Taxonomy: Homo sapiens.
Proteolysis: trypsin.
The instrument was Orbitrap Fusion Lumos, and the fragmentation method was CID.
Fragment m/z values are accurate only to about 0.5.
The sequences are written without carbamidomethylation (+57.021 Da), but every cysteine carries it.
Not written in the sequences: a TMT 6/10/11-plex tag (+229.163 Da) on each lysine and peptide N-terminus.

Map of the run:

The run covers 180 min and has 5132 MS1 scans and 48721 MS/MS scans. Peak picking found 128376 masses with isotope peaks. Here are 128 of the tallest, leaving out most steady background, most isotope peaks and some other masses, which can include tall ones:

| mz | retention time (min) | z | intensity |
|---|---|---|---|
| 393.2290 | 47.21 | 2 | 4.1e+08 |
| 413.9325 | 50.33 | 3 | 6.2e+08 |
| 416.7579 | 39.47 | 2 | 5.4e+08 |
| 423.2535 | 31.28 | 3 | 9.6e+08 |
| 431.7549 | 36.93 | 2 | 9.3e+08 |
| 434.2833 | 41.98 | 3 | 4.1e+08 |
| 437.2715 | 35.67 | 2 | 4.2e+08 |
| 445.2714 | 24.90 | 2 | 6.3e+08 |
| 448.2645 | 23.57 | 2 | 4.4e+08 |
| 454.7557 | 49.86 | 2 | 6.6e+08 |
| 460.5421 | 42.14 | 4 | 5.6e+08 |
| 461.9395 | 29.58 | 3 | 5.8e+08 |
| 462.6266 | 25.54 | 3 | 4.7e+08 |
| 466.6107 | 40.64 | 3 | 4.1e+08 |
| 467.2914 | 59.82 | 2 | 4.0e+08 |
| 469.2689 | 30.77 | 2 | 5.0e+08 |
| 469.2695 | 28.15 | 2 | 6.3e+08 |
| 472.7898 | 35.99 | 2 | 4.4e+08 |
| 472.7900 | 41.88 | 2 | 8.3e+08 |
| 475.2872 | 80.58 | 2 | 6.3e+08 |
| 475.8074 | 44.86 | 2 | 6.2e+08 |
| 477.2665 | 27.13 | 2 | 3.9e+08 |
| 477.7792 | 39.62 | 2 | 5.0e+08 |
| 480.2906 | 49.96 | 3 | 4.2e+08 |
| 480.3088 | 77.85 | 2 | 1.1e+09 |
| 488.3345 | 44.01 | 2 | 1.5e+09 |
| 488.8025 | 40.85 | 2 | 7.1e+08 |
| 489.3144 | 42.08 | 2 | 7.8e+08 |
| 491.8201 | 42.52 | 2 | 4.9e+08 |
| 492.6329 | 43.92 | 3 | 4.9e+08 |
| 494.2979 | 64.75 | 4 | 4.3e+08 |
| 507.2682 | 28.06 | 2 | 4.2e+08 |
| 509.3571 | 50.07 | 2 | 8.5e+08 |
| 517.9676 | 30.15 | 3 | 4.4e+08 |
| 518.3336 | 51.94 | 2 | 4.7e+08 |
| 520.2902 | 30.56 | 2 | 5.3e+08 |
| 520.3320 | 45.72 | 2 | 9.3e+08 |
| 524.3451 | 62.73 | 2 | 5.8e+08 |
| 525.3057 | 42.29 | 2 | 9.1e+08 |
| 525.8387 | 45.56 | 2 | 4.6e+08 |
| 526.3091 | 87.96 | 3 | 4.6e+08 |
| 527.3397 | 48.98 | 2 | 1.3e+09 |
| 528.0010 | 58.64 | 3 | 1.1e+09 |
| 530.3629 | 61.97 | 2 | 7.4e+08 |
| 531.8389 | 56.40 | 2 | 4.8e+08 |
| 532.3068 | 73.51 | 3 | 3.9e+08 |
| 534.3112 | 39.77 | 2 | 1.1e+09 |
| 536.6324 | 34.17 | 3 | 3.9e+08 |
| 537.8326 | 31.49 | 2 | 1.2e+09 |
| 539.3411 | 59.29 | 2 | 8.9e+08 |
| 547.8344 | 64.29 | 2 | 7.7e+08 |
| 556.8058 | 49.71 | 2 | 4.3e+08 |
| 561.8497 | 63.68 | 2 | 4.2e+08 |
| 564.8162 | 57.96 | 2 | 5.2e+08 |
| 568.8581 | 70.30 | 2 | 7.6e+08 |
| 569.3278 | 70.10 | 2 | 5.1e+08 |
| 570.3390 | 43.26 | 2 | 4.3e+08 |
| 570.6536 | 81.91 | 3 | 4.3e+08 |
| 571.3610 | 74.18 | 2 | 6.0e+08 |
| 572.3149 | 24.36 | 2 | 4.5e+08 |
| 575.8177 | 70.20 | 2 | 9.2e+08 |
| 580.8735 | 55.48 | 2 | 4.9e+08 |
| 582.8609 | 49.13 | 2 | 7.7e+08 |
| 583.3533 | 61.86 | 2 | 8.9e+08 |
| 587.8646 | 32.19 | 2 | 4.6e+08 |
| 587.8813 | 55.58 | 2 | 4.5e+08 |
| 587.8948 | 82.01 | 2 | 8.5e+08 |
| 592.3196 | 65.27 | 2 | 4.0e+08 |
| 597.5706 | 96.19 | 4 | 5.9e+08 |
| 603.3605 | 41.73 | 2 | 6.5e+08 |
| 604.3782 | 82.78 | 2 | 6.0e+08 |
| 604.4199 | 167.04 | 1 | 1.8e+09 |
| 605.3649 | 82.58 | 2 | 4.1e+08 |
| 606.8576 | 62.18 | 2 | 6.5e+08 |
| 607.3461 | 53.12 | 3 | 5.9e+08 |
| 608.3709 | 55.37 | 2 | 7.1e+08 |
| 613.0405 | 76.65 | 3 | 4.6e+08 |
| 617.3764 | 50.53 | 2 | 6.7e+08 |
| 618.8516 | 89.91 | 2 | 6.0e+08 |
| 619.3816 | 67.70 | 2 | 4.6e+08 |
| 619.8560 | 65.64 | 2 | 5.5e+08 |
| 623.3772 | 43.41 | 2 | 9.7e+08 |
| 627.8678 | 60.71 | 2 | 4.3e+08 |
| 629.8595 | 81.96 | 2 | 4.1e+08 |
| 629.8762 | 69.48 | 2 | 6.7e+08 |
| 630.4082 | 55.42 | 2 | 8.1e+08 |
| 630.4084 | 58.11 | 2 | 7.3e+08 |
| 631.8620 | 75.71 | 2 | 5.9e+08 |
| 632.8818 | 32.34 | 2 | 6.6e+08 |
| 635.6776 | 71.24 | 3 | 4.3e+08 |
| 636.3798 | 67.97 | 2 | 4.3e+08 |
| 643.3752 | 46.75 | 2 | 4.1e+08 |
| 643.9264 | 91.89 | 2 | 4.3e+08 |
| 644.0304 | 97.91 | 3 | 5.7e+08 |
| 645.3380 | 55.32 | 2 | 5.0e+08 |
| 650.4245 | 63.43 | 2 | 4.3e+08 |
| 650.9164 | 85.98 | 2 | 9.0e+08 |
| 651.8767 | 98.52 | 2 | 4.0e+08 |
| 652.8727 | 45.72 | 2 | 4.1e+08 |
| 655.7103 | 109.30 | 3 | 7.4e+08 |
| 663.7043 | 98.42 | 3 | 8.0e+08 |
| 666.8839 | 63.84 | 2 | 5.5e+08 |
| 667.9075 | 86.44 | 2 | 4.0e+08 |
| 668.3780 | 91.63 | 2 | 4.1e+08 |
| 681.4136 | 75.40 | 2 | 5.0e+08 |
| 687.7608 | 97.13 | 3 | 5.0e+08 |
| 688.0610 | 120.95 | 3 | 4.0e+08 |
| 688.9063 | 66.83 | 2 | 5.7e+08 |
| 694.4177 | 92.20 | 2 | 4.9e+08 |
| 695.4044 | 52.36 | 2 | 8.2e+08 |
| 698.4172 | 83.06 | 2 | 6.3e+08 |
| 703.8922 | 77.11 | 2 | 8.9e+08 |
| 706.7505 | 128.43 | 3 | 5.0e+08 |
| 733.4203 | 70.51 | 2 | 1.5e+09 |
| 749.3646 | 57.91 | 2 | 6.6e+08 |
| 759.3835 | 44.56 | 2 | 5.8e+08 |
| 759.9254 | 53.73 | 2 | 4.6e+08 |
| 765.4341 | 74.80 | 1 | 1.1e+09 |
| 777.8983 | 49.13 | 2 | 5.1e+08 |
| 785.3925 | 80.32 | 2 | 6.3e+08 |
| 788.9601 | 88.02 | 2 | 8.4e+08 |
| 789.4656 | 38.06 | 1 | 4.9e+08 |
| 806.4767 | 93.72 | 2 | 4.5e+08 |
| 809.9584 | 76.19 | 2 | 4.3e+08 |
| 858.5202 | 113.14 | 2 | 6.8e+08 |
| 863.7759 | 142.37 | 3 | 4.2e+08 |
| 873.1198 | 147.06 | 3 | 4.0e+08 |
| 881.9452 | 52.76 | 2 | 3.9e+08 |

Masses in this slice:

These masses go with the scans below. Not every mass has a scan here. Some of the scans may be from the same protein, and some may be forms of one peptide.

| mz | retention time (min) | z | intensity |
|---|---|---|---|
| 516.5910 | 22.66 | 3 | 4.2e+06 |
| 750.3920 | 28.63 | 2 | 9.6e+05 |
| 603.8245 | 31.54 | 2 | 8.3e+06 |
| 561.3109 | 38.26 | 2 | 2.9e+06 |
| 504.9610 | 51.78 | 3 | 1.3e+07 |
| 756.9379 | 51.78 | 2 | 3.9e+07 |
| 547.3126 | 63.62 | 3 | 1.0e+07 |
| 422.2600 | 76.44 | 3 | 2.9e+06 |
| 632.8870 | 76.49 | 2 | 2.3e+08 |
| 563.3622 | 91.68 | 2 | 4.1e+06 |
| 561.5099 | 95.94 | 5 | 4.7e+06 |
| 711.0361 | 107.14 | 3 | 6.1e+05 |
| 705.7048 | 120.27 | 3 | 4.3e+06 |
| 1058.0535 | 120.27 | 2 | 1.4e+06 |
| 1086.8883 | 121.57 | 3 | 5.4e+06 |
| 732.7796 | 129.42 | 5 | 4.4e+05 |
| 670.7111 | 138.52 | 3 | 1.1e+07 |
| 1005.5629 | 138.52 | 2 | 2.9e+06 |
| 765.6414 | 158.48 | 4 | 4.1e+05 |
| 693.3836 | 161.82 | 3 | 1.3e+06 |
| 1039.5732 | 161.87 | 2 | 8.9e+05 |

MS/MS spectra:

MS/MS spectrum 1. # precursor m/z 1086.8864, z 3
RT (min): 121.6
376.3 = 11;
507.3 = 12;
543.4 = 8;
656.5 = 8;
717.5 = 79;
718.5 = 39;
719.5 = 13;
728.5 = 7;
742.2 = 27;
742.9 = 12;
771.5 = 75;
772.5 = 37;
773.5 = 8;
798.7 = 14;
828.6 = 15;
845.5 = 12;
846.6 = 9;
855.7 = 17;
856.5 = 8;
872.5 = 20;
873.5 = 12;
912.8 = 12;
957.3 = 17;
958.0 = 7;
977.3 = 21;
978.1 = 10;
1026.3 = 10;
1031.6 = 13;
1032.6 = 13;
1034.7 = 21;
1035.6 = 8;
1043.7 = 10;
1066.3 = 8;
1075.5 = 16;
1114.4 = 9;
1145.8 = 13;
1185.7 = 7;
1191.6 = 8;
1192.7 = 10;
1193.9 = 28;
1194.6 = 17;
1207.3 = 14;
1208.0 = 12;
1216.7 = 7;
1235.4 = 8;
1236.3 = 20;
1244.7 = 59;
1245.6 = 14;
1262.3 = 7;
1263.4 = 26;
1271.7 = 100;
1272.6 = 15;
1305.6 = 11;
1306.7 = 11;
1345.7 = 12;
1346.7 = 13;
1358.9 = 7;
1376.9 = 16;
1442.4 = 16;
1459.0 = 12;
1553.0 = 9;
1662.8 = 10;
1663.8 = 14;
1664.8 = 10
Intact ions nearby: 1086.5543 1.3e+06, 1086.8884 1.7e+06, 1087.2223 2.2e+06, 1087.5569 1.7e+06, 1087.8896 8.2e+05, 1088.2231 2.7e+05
First choice: LTVIDTPGFGDHIN[Deamidated]NENCWQPIMK
Reliability: low
Not ruled out: LTVIDTPGFGDHINN[Deamidated]ENCWQPIMK, very low; LTVIDTPGFGDHINNEN[Deamidated]CWQPIMK, very low
Too few site-determining ions to place the modification firmly.
From: Septin-9 (SEPTIN9, Q9UHD8)
Peak assignments, assuming the first: {"1271.7": "b20++", "717.5": "y4", "771.5": "b5", "1244.7": "y19++", "718.5": "y4 M+1", "772.5": "b5 M+1", "742.2": "b12++", "1034.7": "b17++ or y15-H2O++", "977.3": "b16++", "872.5": "b6", "957.3": "y13++", "1376.9": "b22++", "1442.4": "b23++", "828.6": "y5-NH3", "1663.8": "y11", "798.7": "b13++", "1145.8": "y17++", "1031.6": "y6", "507.3": "y2", "1459.0": "y23++", "1345.7": "b11", "873.5": "b6 M+1", "845.5": "y5", "1208.0": "b19++", "912.8": "b15++", "1305.6": "y8", "376.3": "y1", "1043.7": "y15++", "1664.8": "y11 M+1", "1114.4": "b18++", "1191.6": "y7", "656.5": "b4", "1235.4": "y19-H2O++", "543.4": "b3", "1358.9": "y21++"}

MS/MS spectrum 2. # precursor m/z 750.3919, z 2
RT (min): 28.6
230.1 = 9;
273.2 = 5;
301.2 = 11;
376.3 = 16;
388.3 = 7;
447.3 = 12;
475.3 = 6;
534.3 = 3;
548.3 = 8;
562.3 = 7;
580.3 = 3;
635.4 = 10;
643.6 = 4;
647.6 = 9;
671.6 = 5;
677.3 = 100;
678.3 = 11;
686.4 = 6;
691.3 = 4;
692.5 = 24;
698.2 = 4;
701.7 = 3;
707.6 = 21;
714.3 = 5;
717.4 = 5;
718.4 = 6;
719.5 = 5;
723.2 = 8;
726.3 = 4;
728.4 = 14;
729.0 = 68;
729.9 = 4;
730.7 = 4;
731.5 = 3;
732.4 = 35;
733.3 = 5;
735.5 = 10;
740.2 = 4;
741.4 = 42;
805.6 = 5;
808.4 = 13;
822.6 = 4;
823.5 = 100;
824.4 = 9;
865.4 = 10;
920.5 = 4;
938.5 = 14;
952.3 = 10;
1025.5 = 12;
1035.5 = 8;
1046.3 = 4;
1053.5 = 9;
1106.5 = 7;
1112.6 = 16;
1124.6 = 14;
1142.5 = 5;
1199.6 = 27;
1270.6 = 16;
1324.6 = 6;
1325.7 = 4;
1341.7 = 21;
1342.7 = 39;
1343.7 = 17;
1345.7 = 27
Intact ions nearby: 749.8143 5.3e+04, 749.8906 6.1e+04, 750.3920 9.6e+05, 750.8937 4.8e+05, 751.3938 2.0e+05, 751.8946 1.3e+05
First choice: ASSSDMGSTAK
Reliability: high
From: DNA topoisomerase 3-alpha (TOP3A, Q13472)
Peak assignments: {"677.3": "b5", "823.5": "y6", "741.4": "precursor-H2O++", "1199.6": "y10", "692.5": "y5", "376.3": "y1", "1112.6": "y9", "1124.6": "b10", "938.5": "y7", "808.4": "b6", "1025.5": "y8", "447.3": "y2 or a3", "678.3": "b5 M+1", "301.2": "b1", "952.3": "b8", "865.4": "b7", "635.4": "y4", "824.4": "y6 M+1", "1053.5": "b9", "1035.5": "b9-H2O", "548.3": "y3", "1106.5": "b10-H2O", "562.3": "b4", "388.3": "b2", "475.3": "b3", "273.2": "a1", "920.5": "y7-H2O", "534.3": "a4"}

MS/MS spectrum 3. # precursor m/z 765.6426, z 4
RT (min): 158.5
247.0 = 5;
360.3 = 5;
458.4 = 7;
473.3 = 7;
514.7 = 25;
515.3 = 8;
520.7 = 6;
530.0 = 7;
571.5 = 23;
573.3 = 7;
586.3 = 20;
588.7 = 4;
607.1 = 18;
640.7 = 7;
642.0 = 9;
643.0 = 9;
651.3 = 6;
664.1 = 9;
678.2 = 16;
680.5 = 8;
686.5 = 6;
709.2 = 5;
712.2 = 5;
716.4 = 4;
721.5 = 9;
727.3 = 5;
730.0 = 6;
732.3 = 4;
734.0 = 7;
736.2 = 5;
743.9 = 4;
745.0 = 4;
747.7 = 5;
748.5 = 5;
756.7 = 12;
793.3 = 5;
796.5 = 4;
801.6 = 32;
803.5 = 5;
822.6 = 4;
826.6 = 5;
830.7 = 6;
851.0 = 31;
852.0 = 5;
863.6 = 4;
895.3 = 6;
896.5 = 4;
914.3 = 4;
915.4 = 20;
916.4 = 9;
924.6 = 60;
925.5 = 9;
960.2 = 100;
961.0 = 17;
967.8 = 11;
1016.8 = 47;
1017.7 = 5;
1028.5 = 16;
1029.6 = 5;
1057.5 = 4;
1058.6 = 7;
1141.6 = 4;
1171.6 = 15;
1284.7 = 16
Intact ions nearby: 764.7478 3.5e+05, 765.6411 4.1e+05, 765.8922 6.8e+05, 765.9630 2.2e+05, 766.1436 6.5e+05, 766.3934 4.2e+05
First choice: DEVLDNLLAFVCDIRPEIHENYR
Reliability: high
From: V-type proton ATPase subunit G 1 (ATP6V1G1, O75348)
Peak assignments: {"960.2": "y15++", "924.6": "y14++", "1016.8": "y16++", "801.6": "y12++", "851.0": "y13++", "514.7": "b7++", "571.5": "b8++", "915.4": "b6", "607.1": "b9++ or y9++", "1028.5": "b7", "1284.7": "y21-H2O++", "678.2": "y16+++", "1171.6": "b18++", "916.4": "b6 M+1", "664.1": "y10++", "721.5": "y11++", "680.5": "b10++", "573.3": "b3", "686.5": "b4", "730.0": "b11++", "1029.6": "b7 M+1", "1141.6": "b8", "1057.5": "y8"}

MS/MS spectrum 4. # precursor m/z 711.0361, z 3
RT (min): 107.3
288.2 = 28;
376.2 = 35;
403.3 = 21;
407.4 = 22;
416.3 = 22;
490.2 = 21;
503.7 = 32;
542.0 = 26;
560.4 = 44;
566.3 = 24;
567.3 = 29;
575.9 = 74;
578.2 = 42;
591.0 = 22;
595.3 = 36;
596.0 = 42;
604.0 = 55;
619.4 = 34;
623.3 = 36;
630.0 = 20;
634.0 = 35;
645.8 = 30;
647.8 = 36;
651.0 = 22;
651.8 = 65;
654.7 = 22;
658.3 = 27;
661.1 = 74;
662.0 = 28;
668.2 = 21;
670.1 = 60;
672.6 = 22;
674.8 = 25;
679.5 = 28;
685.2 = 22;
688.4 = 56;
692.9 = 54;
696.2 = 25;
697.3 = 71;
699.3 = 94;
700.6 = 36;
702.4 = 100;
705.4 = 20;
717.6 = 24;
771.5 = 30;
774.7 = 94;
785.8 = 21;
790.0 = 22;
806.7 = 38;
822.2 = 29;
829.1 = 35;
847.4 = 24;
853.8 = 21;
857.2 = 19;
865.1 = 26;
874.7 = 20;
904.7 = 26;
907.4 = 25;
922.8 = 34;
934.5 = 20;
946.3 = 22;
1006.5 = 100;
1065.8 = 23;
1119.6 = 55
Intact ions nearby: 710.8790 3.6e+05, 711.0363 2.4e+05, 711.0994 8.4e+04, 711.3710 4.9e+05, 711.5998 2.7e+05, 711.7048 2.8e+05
First choice: AM[Oxidation]LPLYDTGSGTIYDLR
Reliability: fairly high
From: D-glucuronyl C5-epimerase (GLCE, O94923)
Peak assignments: {"575.9": "b8++", "647.8": "b10++", "922.8": "b15++", "771.5": "b5", "288.2": "y2", "679.5": "y5", "658.3": "b4", "542.0": "y10++", "865.1": "b14++", "566.3": "y4", "785.8": "y14++", "403.3": "y3", "934.5": "b6", "705.4": "precursor-H2O+++"}

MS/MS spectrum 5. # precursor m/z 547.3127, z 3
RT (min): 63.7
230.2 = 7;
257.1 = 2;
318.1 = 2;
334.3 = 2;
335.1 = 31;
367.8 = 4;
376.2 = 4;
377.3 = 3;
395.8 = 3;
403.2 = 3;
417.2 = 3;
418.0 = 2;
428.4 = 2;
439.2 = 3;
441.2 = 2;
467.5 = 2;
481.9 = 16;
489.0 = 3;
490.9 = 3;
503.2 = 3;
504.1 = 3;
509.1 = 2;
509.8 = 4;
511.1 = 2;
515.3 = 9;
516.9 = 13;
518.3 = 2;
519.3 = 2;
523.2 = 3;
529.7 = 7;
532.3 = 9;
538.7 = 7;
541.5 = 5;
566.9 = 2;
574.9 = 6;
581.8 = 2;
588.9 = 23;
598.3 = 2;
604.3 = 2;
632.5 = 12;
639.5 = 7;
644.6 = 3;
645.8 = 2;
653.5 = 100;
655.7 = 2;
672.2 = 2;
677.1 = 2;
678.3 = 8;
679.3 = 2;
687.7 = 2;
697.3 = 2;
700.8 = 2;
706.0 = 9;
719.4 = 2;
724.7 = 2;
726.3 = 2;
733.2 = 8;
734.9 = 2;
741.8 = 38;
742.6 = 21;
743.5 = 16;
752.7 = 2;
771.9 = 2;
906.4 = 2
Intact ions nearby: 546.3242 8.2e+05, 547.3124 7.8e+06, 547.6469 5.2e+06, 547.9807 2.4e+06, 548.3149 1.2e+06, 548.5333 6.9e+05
First choice: FKVETLECR
Reliability: high
From: Signal-transducing adaptor protein 2 (STAP2, Q9UGK3)
Peak assignments: {"653.5": "b7++", "335.1": "y2", "588.9": "b6++", "481.9": "b4++", "632.5": "y8++", "532.3": "b5++", "733.2": "b8++", "678.3": "y5", "906.4": "y7", "318.1": "y2-NH3", "679.3": "y5 M+1"}

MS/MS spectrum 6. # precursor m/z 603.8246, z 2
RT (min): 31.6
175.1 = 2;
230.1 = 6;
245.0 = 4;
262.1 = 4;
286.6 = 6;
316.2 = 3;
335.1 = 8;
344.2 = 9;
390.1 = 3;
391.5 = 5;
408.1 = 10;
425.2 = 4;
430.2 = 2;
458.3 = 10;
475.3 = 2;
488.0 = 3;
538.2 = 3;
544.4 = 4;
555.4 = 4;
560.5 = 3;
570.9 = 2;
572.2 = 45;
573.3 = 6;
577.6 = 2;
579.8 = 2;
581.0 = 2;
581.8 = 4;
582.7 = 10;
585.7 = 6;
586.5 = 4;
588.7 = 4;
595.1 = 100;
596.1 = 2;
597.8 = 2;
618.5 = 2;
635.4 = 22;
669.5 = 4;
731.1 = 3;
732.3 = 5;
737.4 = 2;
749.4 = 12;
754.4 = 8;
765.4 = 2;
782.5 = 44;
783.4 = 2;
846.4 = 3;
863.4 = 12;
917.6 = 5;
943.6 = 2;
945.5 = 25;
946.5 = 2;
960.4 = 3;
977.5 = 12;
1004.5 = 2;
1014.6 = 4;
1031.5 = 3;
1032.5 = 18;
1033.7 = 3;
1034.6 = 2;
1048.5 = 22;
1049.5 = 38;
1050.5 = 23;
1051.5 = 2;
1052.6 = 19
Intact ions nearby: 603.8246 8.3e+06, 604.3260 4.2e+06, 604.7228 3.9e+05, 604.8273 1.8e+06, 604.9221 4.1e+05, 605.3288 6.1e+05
First choice: NNNPLYSR
Reliability: high
From: Condensin-2 complex subunit H2 (NCAPH2, Q6IBW4)
Peak assignments: {"595.1": "precursor-H2O++", "572.2": "b3", "782.5": "b5", "945.5": "b6", "635.4": "y5", "1032.5": "b7", "749.4": "y6", "863.4": "y7", "408.1": "y3-NH3", "458.3": "b2", "344.2": "b1", "754.4": "a5", "573.3": "b3 M+1", "917.6": "a6", "732.3": "y6-NH3", "544.4": "a3", "669.5": "b4", "245.0": "y2-NH3", "262.1": "y2", "1014.6": "b7-H2O", "555.4": "b3-NH3", "425.2": "y3", "846.4": "y7-NH3", "316.2": "a1", "946.5": "b6 M+1", "783.4": "b5 M+1", "1004.5": "a7", "765.4": "b5-NH3", "430.2": "a2", "175.1": "y1"}

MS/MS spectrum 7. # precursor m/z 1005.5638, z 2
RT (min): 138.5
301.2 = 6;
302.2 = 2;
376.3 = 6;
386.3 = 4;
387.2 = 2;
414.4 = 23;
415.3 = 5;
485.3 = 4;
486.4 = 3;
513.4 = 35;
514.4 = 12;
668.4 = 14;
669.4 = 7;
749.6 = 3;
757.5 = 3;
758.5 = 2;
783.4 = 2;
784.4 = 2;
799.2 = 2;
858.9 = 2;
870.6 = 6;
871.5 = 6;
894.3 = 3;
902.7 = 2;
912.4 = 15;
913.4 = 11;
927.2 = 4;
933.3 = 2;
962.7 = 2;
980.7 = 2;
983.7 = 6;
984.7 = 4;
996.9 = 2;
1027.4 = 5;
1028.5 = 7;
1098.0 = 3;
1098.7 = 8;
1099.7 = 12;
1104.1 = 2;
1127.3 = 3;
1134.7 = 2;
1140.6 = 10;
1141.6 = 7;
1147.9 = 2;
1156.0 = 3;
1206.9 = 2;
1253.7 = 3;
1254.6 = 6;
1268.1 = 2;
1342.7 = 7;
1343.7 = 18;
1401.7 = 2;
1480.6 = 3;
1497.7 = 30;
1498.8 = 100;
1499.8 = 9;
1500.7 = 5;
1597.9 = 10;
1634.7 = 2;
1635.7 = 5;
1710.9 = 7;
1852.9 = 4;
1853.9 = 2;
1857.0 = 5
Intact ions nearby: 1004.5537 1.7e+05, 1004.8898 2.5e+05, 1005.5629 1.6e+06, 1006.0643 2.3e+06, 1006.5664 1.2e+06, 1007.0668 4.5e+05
First choice: ALVPFLLDEDYEK
Reliability: high
From: Signal-transducing adaptor protein 2 (STAP2, Q9UGK3)
Peak assignments: {"513.4": "b3", "1497.7": "y10", "414.4": "b2", "912.4": "y5", "668.4": "y3", "913.4": "y5 M+1", "1140.6": "y7", "1098.7": "b8", "1342.7": "b10", "1141.6": "y7 M+1", "669.4": "y3 M+1", "870.6": "b6", "983.7": "b7", "301.2": "b1", "376.3": "y1", "1027.4": "y6", "415.3": "b2 M+1", "984.7": "b7 M+1", "485.3": "a3", "386.3": "a2", "1253.7": "y8", "757.5": "b5", "749.6": "y10++", "783.4": "y4"}

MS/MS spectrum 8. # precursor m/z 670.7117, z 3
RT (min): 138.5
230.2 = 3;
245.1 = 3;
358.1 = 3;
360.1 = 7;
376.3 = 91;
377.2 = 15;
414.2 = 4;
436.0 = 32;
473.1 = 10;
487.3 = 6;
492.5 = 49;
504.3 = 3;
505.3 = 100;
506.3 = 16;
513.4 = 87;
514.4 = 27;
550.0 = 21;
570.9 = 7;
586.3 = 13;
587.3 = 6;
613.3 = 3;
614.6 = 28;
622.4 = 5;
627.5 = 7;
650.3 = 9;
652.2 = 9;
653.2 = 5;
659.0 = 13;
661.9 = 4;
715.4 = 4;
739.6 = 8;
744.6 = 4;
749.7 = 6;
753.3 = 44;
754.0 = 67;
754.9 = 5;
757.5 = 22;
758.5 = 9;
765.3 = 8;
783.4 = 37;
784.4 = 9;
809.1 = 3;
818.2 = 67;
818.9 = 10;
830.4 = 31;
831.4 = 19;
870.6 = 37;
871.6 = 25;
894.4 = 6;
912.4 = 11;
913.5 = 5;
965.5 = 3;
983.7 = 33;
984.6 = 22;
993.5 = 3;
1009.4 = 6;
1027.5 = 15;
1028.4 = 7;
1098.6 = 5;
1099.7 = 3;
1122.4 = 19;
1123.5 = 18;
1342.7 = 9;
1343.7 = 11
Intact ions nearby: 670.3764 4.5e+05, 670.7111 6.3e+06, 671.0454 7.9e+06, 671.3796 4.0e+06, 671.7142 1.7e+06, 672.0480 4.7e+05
Same neutral mass as scan 7, in a different charge state and at about the same time. Recurring here: scan 7's b7, b8, b10, y1, y4, y5, y6 and y10++.
First choice: ALVPFLLDEDYEK
Reliability: high
From: Signal-transducing adaptor protein 2 (STAP2, Q9UGK3)
Peak assignments: {"505.3": "y2", "376.3": "y1", "513.4": "b3", "818.2": "b12++", "492.5": "b7++", "753.3": "b11++", "783.4": "y4", "870.6": "b6", "983.7": "b7", "436.0": "b6++", "614.6": "b9++", "871.6": "b6 M+1", "757.5": "b5", "984.6": "b7 M+1", "550.0": "b8++", "506.3": "y2 M+1", "377.2": "y1 M+1", "1027.5": "y6", "912.4": "y5", "758.5": "b5 M+1", "650.3": "y3-H2O", "1342.7": "b10", "784.4": "y4 M+1", "765.3": "y4-H2O", "739.6": "b5-H2O", "1028.4": "y6 M+1", "570.9": "y7++", "627.5": "y8++", "749.7": "y10++", "1009.4": "y6-H2O", "487.3": "y2-H2O", "894.4": "y5-H2O", "913.5": "y5 M+1", "1098.6": "b8", "744.6": "b11-H2O++", "414.2": "b2", "809.1": "b12-H2O++", "1099.7": "b8 M+1"}

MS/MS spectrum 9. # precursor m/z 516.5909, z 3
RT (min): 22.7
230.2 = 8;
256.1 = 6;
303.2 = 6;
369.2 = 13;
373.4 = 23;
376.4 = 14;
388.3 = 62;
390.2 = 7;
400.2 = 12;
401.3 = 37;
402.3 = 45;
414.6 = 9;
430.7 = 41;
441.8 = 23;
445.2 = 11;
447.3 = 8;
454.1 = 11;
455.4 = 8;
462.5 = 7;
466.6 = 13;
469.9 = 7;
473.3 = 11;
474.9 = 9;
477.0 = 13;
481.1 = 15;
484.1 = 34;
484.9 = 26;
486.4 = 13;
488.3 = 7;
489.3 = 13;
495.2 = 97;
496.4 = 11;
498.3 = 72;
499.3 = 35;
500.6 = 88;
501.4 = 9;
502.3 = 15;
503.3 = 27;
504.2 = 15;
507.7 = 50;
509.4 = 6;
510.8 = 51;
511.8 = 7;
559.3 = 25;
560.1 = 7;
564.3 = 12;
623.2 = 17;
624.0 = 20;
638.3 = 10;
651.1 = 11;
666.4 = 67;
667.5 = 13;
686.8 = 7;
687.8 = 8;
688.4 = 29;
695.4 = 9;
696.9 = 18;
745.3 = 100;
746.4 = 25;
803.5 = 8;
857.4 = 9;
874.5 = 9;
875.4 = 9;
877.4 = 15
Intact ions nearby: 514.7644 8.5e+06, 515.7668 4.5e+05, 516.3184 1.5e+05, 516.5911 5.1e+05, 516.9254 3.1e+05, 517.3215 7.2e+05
First choice: CLYHGEGAQQR
Reliability: high
From: Exportin-1 (XPO1, O14980)
Peak assignments: {"745.3": "y7", "495.2": "b6++", "666.4": "b3", "510.8": "precursor-H2O+++", "402.3": "b4++", "430.7": "b5++", "688.4": "y6", "503.3": "b2", "746.4": "y7 M+1", "559.3": "y5 or b8++", "441.8": "y8++", "373.4": "y7++", "623.2": "b9++", "502.3": "y4", "667.5": "b3 M+1", "638.3": "a3", "803.5": "b4", "390.2": "b1", "303.2": "y2"}

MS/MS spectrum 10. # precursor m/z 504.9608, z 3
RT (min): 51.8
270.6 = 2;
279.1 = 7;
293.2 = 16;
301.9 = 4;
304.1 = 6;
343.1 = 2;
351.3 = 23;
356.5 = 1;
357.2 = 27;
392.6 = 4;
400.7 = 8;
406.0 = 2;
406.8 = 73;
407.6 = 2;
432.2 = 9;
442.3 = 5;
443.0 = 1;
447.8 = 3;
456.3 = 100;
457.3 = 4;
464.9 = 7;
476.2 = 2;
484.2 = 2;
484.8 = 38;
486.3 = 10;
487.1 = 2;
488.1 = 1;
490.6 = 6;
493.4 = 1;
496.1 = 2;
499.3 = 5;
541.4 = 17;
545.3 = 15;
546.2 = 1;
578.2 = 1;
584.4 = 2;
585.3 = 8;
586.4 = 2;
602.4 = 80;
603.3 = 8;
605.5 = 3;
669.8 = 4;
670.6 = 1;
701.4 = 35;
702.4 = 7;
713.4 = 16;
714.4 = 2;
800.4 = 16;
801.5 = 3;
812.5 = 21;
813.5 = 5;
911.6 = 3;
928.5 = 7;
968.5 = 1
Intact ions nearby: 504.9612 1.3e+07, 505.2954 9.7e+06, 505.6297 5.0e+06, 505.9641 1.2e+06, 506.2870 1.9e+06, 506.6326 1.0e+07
First choice: QQVQVVGLQER
Reliability: high
From: Kinesin-like protein KIF2A (KIF2A, O00139)
Peak assignments: {"456.3": "b6++", "602.4": "y5", "406.8": "b5++", "484.8": "b7++", "701.4": "y6", "357.2": "b4++", "351.3": "y6++", "812.5": "b5", "541.4": "b8++", "800.4": "y7", "713.4": "b4", "545.3": "y4", "486.3": "b2", "432.2": "y3", "585.3": "b3", "400.7": "y7++", "603.3": "y5 M+1", "464.9": "y8++", "928.5": "y8", "702.4": "y6 M+1", "304.1": "y2", "813.5": "b5 M+1", "669.8": "b10++", "301.9": "y5++", "801.5": "y7 M+1", "911.6": "b6", "605.5": "b9++", "714.4": "b4 M+1", "586.4": "b3 M+1", "487.1": "b2 M+1", "546.2": "y4 M+1"}

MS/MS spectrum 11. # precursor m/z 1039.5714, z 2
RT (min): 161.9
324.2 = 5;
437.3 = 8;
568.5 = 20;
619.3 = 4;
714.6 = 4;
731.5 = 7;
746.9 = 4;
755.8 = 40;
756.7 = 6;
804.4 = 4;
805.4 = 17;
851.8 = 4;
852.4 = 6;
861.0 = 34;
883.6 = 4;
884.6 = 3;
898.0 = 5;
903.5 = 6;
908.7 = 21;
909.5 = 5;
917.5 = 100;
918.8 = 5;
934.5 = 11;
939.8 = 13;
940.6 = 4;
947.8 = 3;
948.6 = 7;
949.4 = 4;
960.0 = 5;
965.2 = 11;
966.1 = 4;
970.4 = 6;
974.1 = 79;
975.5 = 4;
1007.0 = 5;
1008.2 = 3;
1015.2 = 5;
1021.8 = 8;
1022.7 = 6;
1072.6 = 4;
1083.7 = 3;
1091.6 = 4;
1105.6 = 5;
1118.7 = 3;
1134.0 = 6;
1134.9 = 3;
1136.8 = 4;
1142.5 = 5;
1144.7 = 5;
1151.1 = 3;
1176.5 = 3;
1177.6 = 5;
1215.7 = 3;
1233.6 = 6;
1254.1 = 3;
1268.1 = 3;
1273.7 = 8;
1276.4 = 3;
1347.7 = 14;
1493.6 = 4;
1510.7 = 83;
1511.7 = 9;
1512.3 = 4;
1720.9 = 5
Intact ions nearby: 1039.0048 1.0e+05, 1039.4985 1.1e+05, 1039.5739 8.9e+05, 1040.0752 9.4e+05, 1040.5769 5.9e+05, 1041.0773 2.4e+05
First choice: FLESVEGNQNYPLLLL
Reliability: high
From: Exportin-2 (CSE1L, P55060)
Peak assignments: {"1510.7": "b11", "568.5": "y5", "805.4": "b5", "1347.7": "b10", "934.5": "b6", "1511.7": "b11 M+1", "1273.7": "y11", "731.5": "y6", "1233.6": "b9", "1720.9": "b13", "1144.7": "y10", "1105.6": "b8", "619.3": "b3", "1493.6": "b11-NH3", "1215.7": "b9-H2O"}

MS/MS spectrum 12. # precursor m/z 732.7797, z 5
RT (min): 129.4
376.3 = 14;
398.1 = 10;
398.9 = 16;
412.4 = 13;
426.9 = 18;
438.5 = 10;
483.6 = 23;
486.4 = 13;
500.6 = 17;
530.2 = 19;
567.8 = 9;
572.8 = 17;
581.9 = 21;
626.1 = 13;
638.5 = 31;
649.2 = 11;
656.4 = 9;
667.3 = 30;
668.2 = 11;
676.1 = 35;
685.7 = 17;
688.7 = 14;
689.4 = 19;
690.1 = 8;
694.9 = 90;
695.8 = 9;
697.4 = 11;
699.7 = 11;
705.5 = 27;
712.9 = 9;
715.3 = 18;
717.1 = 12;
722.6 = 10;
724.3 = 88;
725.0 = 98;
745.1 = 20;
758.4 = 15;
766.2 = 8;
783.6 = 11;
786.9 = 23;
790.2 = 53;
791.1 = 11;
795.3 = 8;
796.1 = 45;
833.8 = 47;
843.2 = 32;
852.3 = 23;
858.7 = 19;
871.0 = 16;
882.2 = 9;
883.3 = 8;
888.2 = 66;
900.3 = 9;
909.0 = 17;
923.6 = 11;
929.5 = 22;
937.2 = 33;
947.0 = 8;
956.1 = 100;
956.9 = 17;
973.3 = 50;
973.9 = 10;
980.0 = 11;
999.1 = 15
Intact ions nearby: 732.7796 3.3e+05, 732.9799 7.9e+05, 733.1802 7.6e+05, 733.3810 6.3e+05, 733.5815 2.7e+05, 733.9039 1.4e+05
First choice: ANDHQGFYLLNSIIEHMPPESVDQYRK
Reliability: high
From: Exportin-2 (CSE1L, P55060)
Peak assignments: {"956.1": "y22+++", "694.9": "b10++ or b16+++", "724.3": "y10++", "973.3": "b15++", "833.8": "y19+++", "676.1": "y9++", "937.2": "y21+++", "638.5": "b9++", "667.3": "b4", "852.3": "b6", "581.9": "b8++", "530.2": "b3", "426.9": "b6++", "376.3": "y1", "668.2": "b4 M+1", "398.1": "b2-NH3 or b5++"}

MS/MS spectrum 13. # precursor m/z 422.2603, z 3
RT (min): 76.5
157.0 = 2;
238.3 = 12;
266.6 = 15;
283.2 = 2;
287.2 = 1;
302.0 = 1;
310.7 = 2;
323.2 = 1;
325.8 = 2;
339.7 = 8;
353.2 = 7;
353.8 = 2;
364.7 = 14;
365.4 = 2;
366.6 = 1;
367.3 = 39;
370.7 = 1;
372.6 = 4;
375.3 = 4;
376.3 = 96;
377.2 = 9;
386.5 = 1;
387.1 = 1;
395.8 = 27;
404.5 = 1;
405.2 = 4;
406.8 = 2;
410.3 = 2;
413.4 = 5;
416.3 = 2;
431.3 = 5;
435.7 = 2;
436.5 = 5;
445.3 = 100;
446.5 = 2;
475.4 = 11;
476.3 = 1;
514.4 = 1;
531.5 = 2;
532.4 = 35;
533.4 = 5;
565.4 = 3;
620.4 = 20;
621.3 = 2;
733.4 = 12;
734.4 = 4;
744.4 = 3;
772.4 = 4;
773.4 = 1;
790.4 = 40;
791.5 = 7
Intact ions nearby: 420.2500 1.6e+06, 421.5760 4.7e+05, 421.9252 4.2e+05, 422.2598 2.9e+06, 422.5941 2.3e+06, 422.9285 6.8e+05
First choice: FQDLGVK
Reliability: high
From: Septin-9 (SEPTIN9, Q9UHD8)
Peak assignments: {"376.3": "y1", "790.4": "b5", "367.3": "b4++", "532.4": "y3", "395.8": "b5++", "620.4": "b3", "266.6": "y3++", "733.4": "b4", "238.3": "y2++", "475.4": "y2", "791.5": "b5 M+1", "533.4": "y3 M+1", "734.4": "b4 M+1", "772.4": "b5-H2O", "621.3": "b3 M+1", "476.3": "y2 M+1"}

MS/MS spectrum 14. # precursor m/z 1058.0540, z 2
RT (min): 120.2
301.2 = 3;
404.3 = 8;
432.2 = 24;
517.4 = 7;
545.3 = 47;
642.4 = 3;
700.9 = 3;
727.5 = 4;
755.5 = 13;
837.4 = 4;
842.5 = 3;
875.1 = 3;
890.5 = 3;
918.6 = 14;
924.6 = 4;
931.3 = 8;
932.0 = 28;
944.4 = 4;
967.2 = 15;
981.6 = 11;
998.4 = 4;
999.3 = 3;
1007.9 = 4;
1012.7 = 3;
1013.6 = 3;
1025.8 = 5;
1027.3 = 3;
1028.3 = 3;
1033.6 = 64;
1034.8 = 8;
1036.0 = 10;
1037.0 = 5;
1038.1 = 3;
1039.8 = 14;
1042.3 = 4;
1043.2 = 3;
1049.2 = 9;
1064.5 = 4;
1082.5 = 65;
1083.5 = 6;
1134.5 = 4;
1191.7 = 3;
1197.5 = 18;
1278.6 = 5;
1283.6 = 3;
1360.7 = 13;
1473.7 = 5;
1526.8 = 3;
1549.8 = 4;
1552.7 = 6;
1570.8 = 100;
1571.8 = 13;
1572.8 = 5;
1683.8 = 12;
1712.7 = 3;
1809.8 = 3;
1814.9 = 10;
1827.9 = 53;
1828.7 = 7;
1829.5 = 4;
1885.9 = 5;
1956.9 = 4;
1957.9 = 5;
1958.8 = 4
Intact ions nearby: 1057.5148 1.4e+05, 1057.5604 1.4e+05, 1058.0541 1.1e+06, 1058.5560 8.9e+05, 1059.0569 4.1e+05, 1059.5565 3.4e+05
Against scan 4, the neutral mass is about 15.99 Da lighter. Moved by the same mass: that scan's b4 to 642.4, b5 to 755.5, b6 to 918.6.
First choice: AMLPLYDTGSGTIYDLR
Reliability: high
From: D-glucuronyl C5-epimerase (GLCE, O94923)
Peak assignments: {"1570.8": "y14", "1082.5": "y10", "1033.6": "b7", "1827.9": "b15", "545.3": "b3", "432.2": "b2", "1197.5": "y11", "918.6": "b6", "1360.7": "y12", "1571.8": "y14 M+1", "755.5": "b5", "1683.8": "y15", "981.6": "y9", "1814.9": "y16", "1049.2": "precursor-H2O++", "404.3": "a2", "1828.7": "b15 M+1", "517.4": "a3", "1083.5": "y10 M+1", "1552.7": "y14-H2O", "1278.6": "b10", "1473.7": "y13", "1134.5": "b8", "1549.8": "b13", "924.6": "y8", "727.5": "a5", "837.4": "y7", "1064.5": "y10-H2O", "842.5": "y15++", "890.5": "a6", "301.2": "b1", "1191.7": "b9", "642.4": "b4", "1712.7": "b14", "1809.8": "b15-H2O"}

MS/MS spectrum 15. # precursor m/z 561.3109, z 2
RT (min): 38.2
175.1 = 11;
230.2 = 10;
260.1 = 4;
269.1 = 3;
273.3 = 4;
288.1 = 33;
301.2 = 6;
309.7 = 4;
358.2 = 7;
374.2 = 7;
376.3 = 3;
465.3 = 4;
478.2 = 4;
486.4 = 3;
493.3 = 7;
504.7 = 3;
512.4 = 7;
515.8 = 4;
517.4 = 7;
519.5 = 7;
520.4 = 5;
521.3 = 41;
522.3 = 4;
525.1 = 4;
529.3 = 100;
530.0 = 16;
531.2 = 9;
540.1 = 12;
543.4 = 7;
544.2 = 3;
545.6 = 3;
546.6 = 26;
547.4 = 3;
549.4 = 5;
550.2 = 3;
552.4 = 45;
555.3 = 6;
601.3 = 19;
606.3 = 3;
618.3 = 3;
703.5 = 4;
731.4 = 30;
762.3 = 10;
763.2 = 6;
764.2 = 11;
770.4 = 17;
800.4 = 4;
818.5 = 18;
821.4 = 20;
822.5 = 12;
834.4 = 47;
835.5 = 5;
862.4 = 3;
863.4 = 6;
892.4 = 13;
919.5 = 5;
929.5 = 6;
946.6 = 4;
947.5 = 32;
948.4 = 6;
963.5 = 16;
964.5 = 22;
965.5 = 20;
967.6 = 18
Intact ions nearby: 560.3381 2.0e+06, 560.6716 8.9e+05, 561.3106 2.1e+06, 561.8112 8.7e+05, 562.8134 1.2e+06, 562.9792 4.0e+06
First choice: AGYPLSER
Reliability: high
From: Ankyrin repeat domain-containing protein 11 (ANKRD11, Q6UB99)
Peak assignments: {"552.4": "precursor-H2O++", "521.3": "b3", "947.5": "b7", "731.4": "b5", "821.4": "y7", "601.3": "y5", "818.5": "b6", "822.5": "y7 M+1", "175.1": "y1", "358.2": "b2", "493.3": "a3", "301.2": "b1", "948.4": "b7 M+1", "929.5": "b7-H2O", "919.5": "a7", "522.3": "b3 M+1", "800.4": "b6-H2O", "273.3": "a1", "618.3": "b4"}

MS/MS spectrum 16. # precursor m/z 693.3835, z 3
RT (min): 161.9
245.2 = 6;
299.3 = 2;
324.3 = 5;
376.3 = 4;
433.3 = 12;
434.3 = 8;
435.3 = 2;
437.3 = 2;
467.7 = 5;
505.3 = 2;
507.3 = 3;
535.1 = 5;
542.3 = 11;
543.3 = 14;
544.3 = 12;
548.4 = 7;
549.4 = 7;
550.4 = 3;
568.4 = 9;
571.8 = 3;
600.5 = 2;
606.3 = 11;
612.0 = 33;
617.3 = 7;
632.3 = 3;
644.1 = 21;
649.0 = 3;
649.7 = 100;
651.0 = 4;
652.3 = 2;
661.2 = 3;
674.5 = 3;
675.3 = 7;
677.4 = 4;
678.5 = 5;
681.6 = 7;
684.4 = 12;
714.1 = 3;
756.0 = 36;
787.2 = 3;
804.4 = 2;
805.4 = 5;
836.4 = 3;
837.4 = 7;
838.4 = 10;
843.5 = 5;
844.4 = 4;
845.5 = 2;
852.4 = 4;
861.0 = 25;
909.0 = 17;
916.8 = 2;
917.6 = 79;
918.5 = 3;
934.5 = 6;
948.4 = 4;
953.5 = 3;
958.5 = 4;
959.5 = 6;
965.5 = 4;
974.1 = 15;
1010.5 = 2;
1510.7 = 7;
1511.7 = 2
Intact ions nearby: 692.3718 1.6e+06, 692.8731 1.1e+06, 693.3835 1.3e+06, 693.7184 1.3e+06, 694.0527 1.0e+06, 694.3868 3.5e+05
Same neutral mass as scan 11, in a different charge state and at about the same time. Recurring here: that scan's b5, b6, b11 and y5.
First choice: FLESVEGNQNYPLLLL
Reliability: fairly high
From: Exportin-2 (CSE1L, P55060)
Peak assignments: {"917.6": "b14++", "756.0": "b11++", "861.0": "b13++", "909.0": "b14-H2O++ or b14-NH3++", "974.1": "b15++", "568.4": "y5", "1510.7": "b11", "617.3": "b9++", "934.5": "b6", "245.2": "y2", "805.4": "b5", "674.5": "b10++", "1511.7": "b11 M+1", "804.4": "b12++"}

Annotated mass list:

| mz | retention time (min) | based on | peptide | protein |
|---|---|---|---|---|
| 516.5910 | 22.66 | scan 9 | CLYHGEGAQQR | XPO1 |
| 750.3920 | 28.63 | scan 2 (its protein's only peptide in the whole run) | ASSSDMGSTAK | TOP3A (rests on one peptide) |
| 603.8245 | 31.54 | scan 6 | NNNPLYSR | NCAPH2 |
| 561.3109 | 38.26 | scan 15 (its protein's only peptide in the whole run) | AGYPLSER | ANKRD11 (rests on one peptide) |
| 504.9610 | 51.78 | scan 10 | QQVQVVGLQER | KIF2A |
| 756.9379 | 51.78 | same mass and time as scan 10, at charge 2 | QQVQVVGLQER | KIF2A |
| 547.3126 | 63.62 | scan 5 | FKVETLECR | STAP2 |
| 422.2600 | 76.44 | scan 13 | FQDLGVK | SEPTIN9 |
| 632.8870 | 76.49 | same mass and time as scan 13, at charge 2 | FQDLGVK | SEPTIN9 |
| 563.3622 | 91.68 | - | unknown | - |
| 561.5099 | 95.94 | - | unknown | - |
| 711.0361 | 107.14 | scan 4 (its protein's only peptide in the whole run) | AM[Oxidation]LPLYDTGSGTIYDLR | GLCE (rests on one peptide) |
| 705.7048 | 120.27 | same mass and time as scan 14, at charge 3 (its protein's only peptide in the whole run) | AMLPLYDTGSGTIYDLR | GLCE (rests on one peptide) |
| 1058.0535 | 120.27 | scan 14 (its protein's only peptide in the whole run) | AMLPLYDTGSGTIYDLR | GLCE (rests on one peptide) |
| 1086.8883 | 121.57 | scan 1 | LTVIDTPGFGDHIN[Deamidated]NENCWQPIMK (site uncertain) | SEPTIN9 |
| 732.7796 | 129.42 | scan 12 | ANDHQGFYLLNSIIEHMPPESVDQYRK | CSE1L |
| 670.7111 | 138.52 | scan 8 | ALVPFLLDEDYEK | STAP2 |
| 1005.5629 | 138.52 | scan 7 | ALVPFLLDEDYEK | STAP2 |
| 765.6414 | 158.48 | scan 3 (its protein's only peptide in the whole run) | DEVLDNLLAFVCDIRPEIHENYR | ATP6V1G1 (rests on one peptide) |
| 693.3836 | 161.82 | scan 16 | FLESVEGNQNYPLLLL | CSE1L |
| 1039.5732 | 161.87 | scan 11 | FLESVEGNQNYPLLLL | CSE1L |

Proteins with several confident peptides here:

- Scans 1 and 13: 2 peptides of Septin-9 (SEPTIN9, Q9UHD8). These scans cover residues 63-69 and 358-381 of its 586 residues.
- Scans 5, 7 and 8: 2 peptides of Signal-transducing adaptor protein 2 (STAP2, Q9UGK3). These scans cover residues 98-106 and 240-252 of its 403 residues.
- Scans 11, 12 and 16: 2 peptides of Exportin-2 (CSE1L, P55060). These scans cover residues 32-47 and 742-768 of its 971 residues.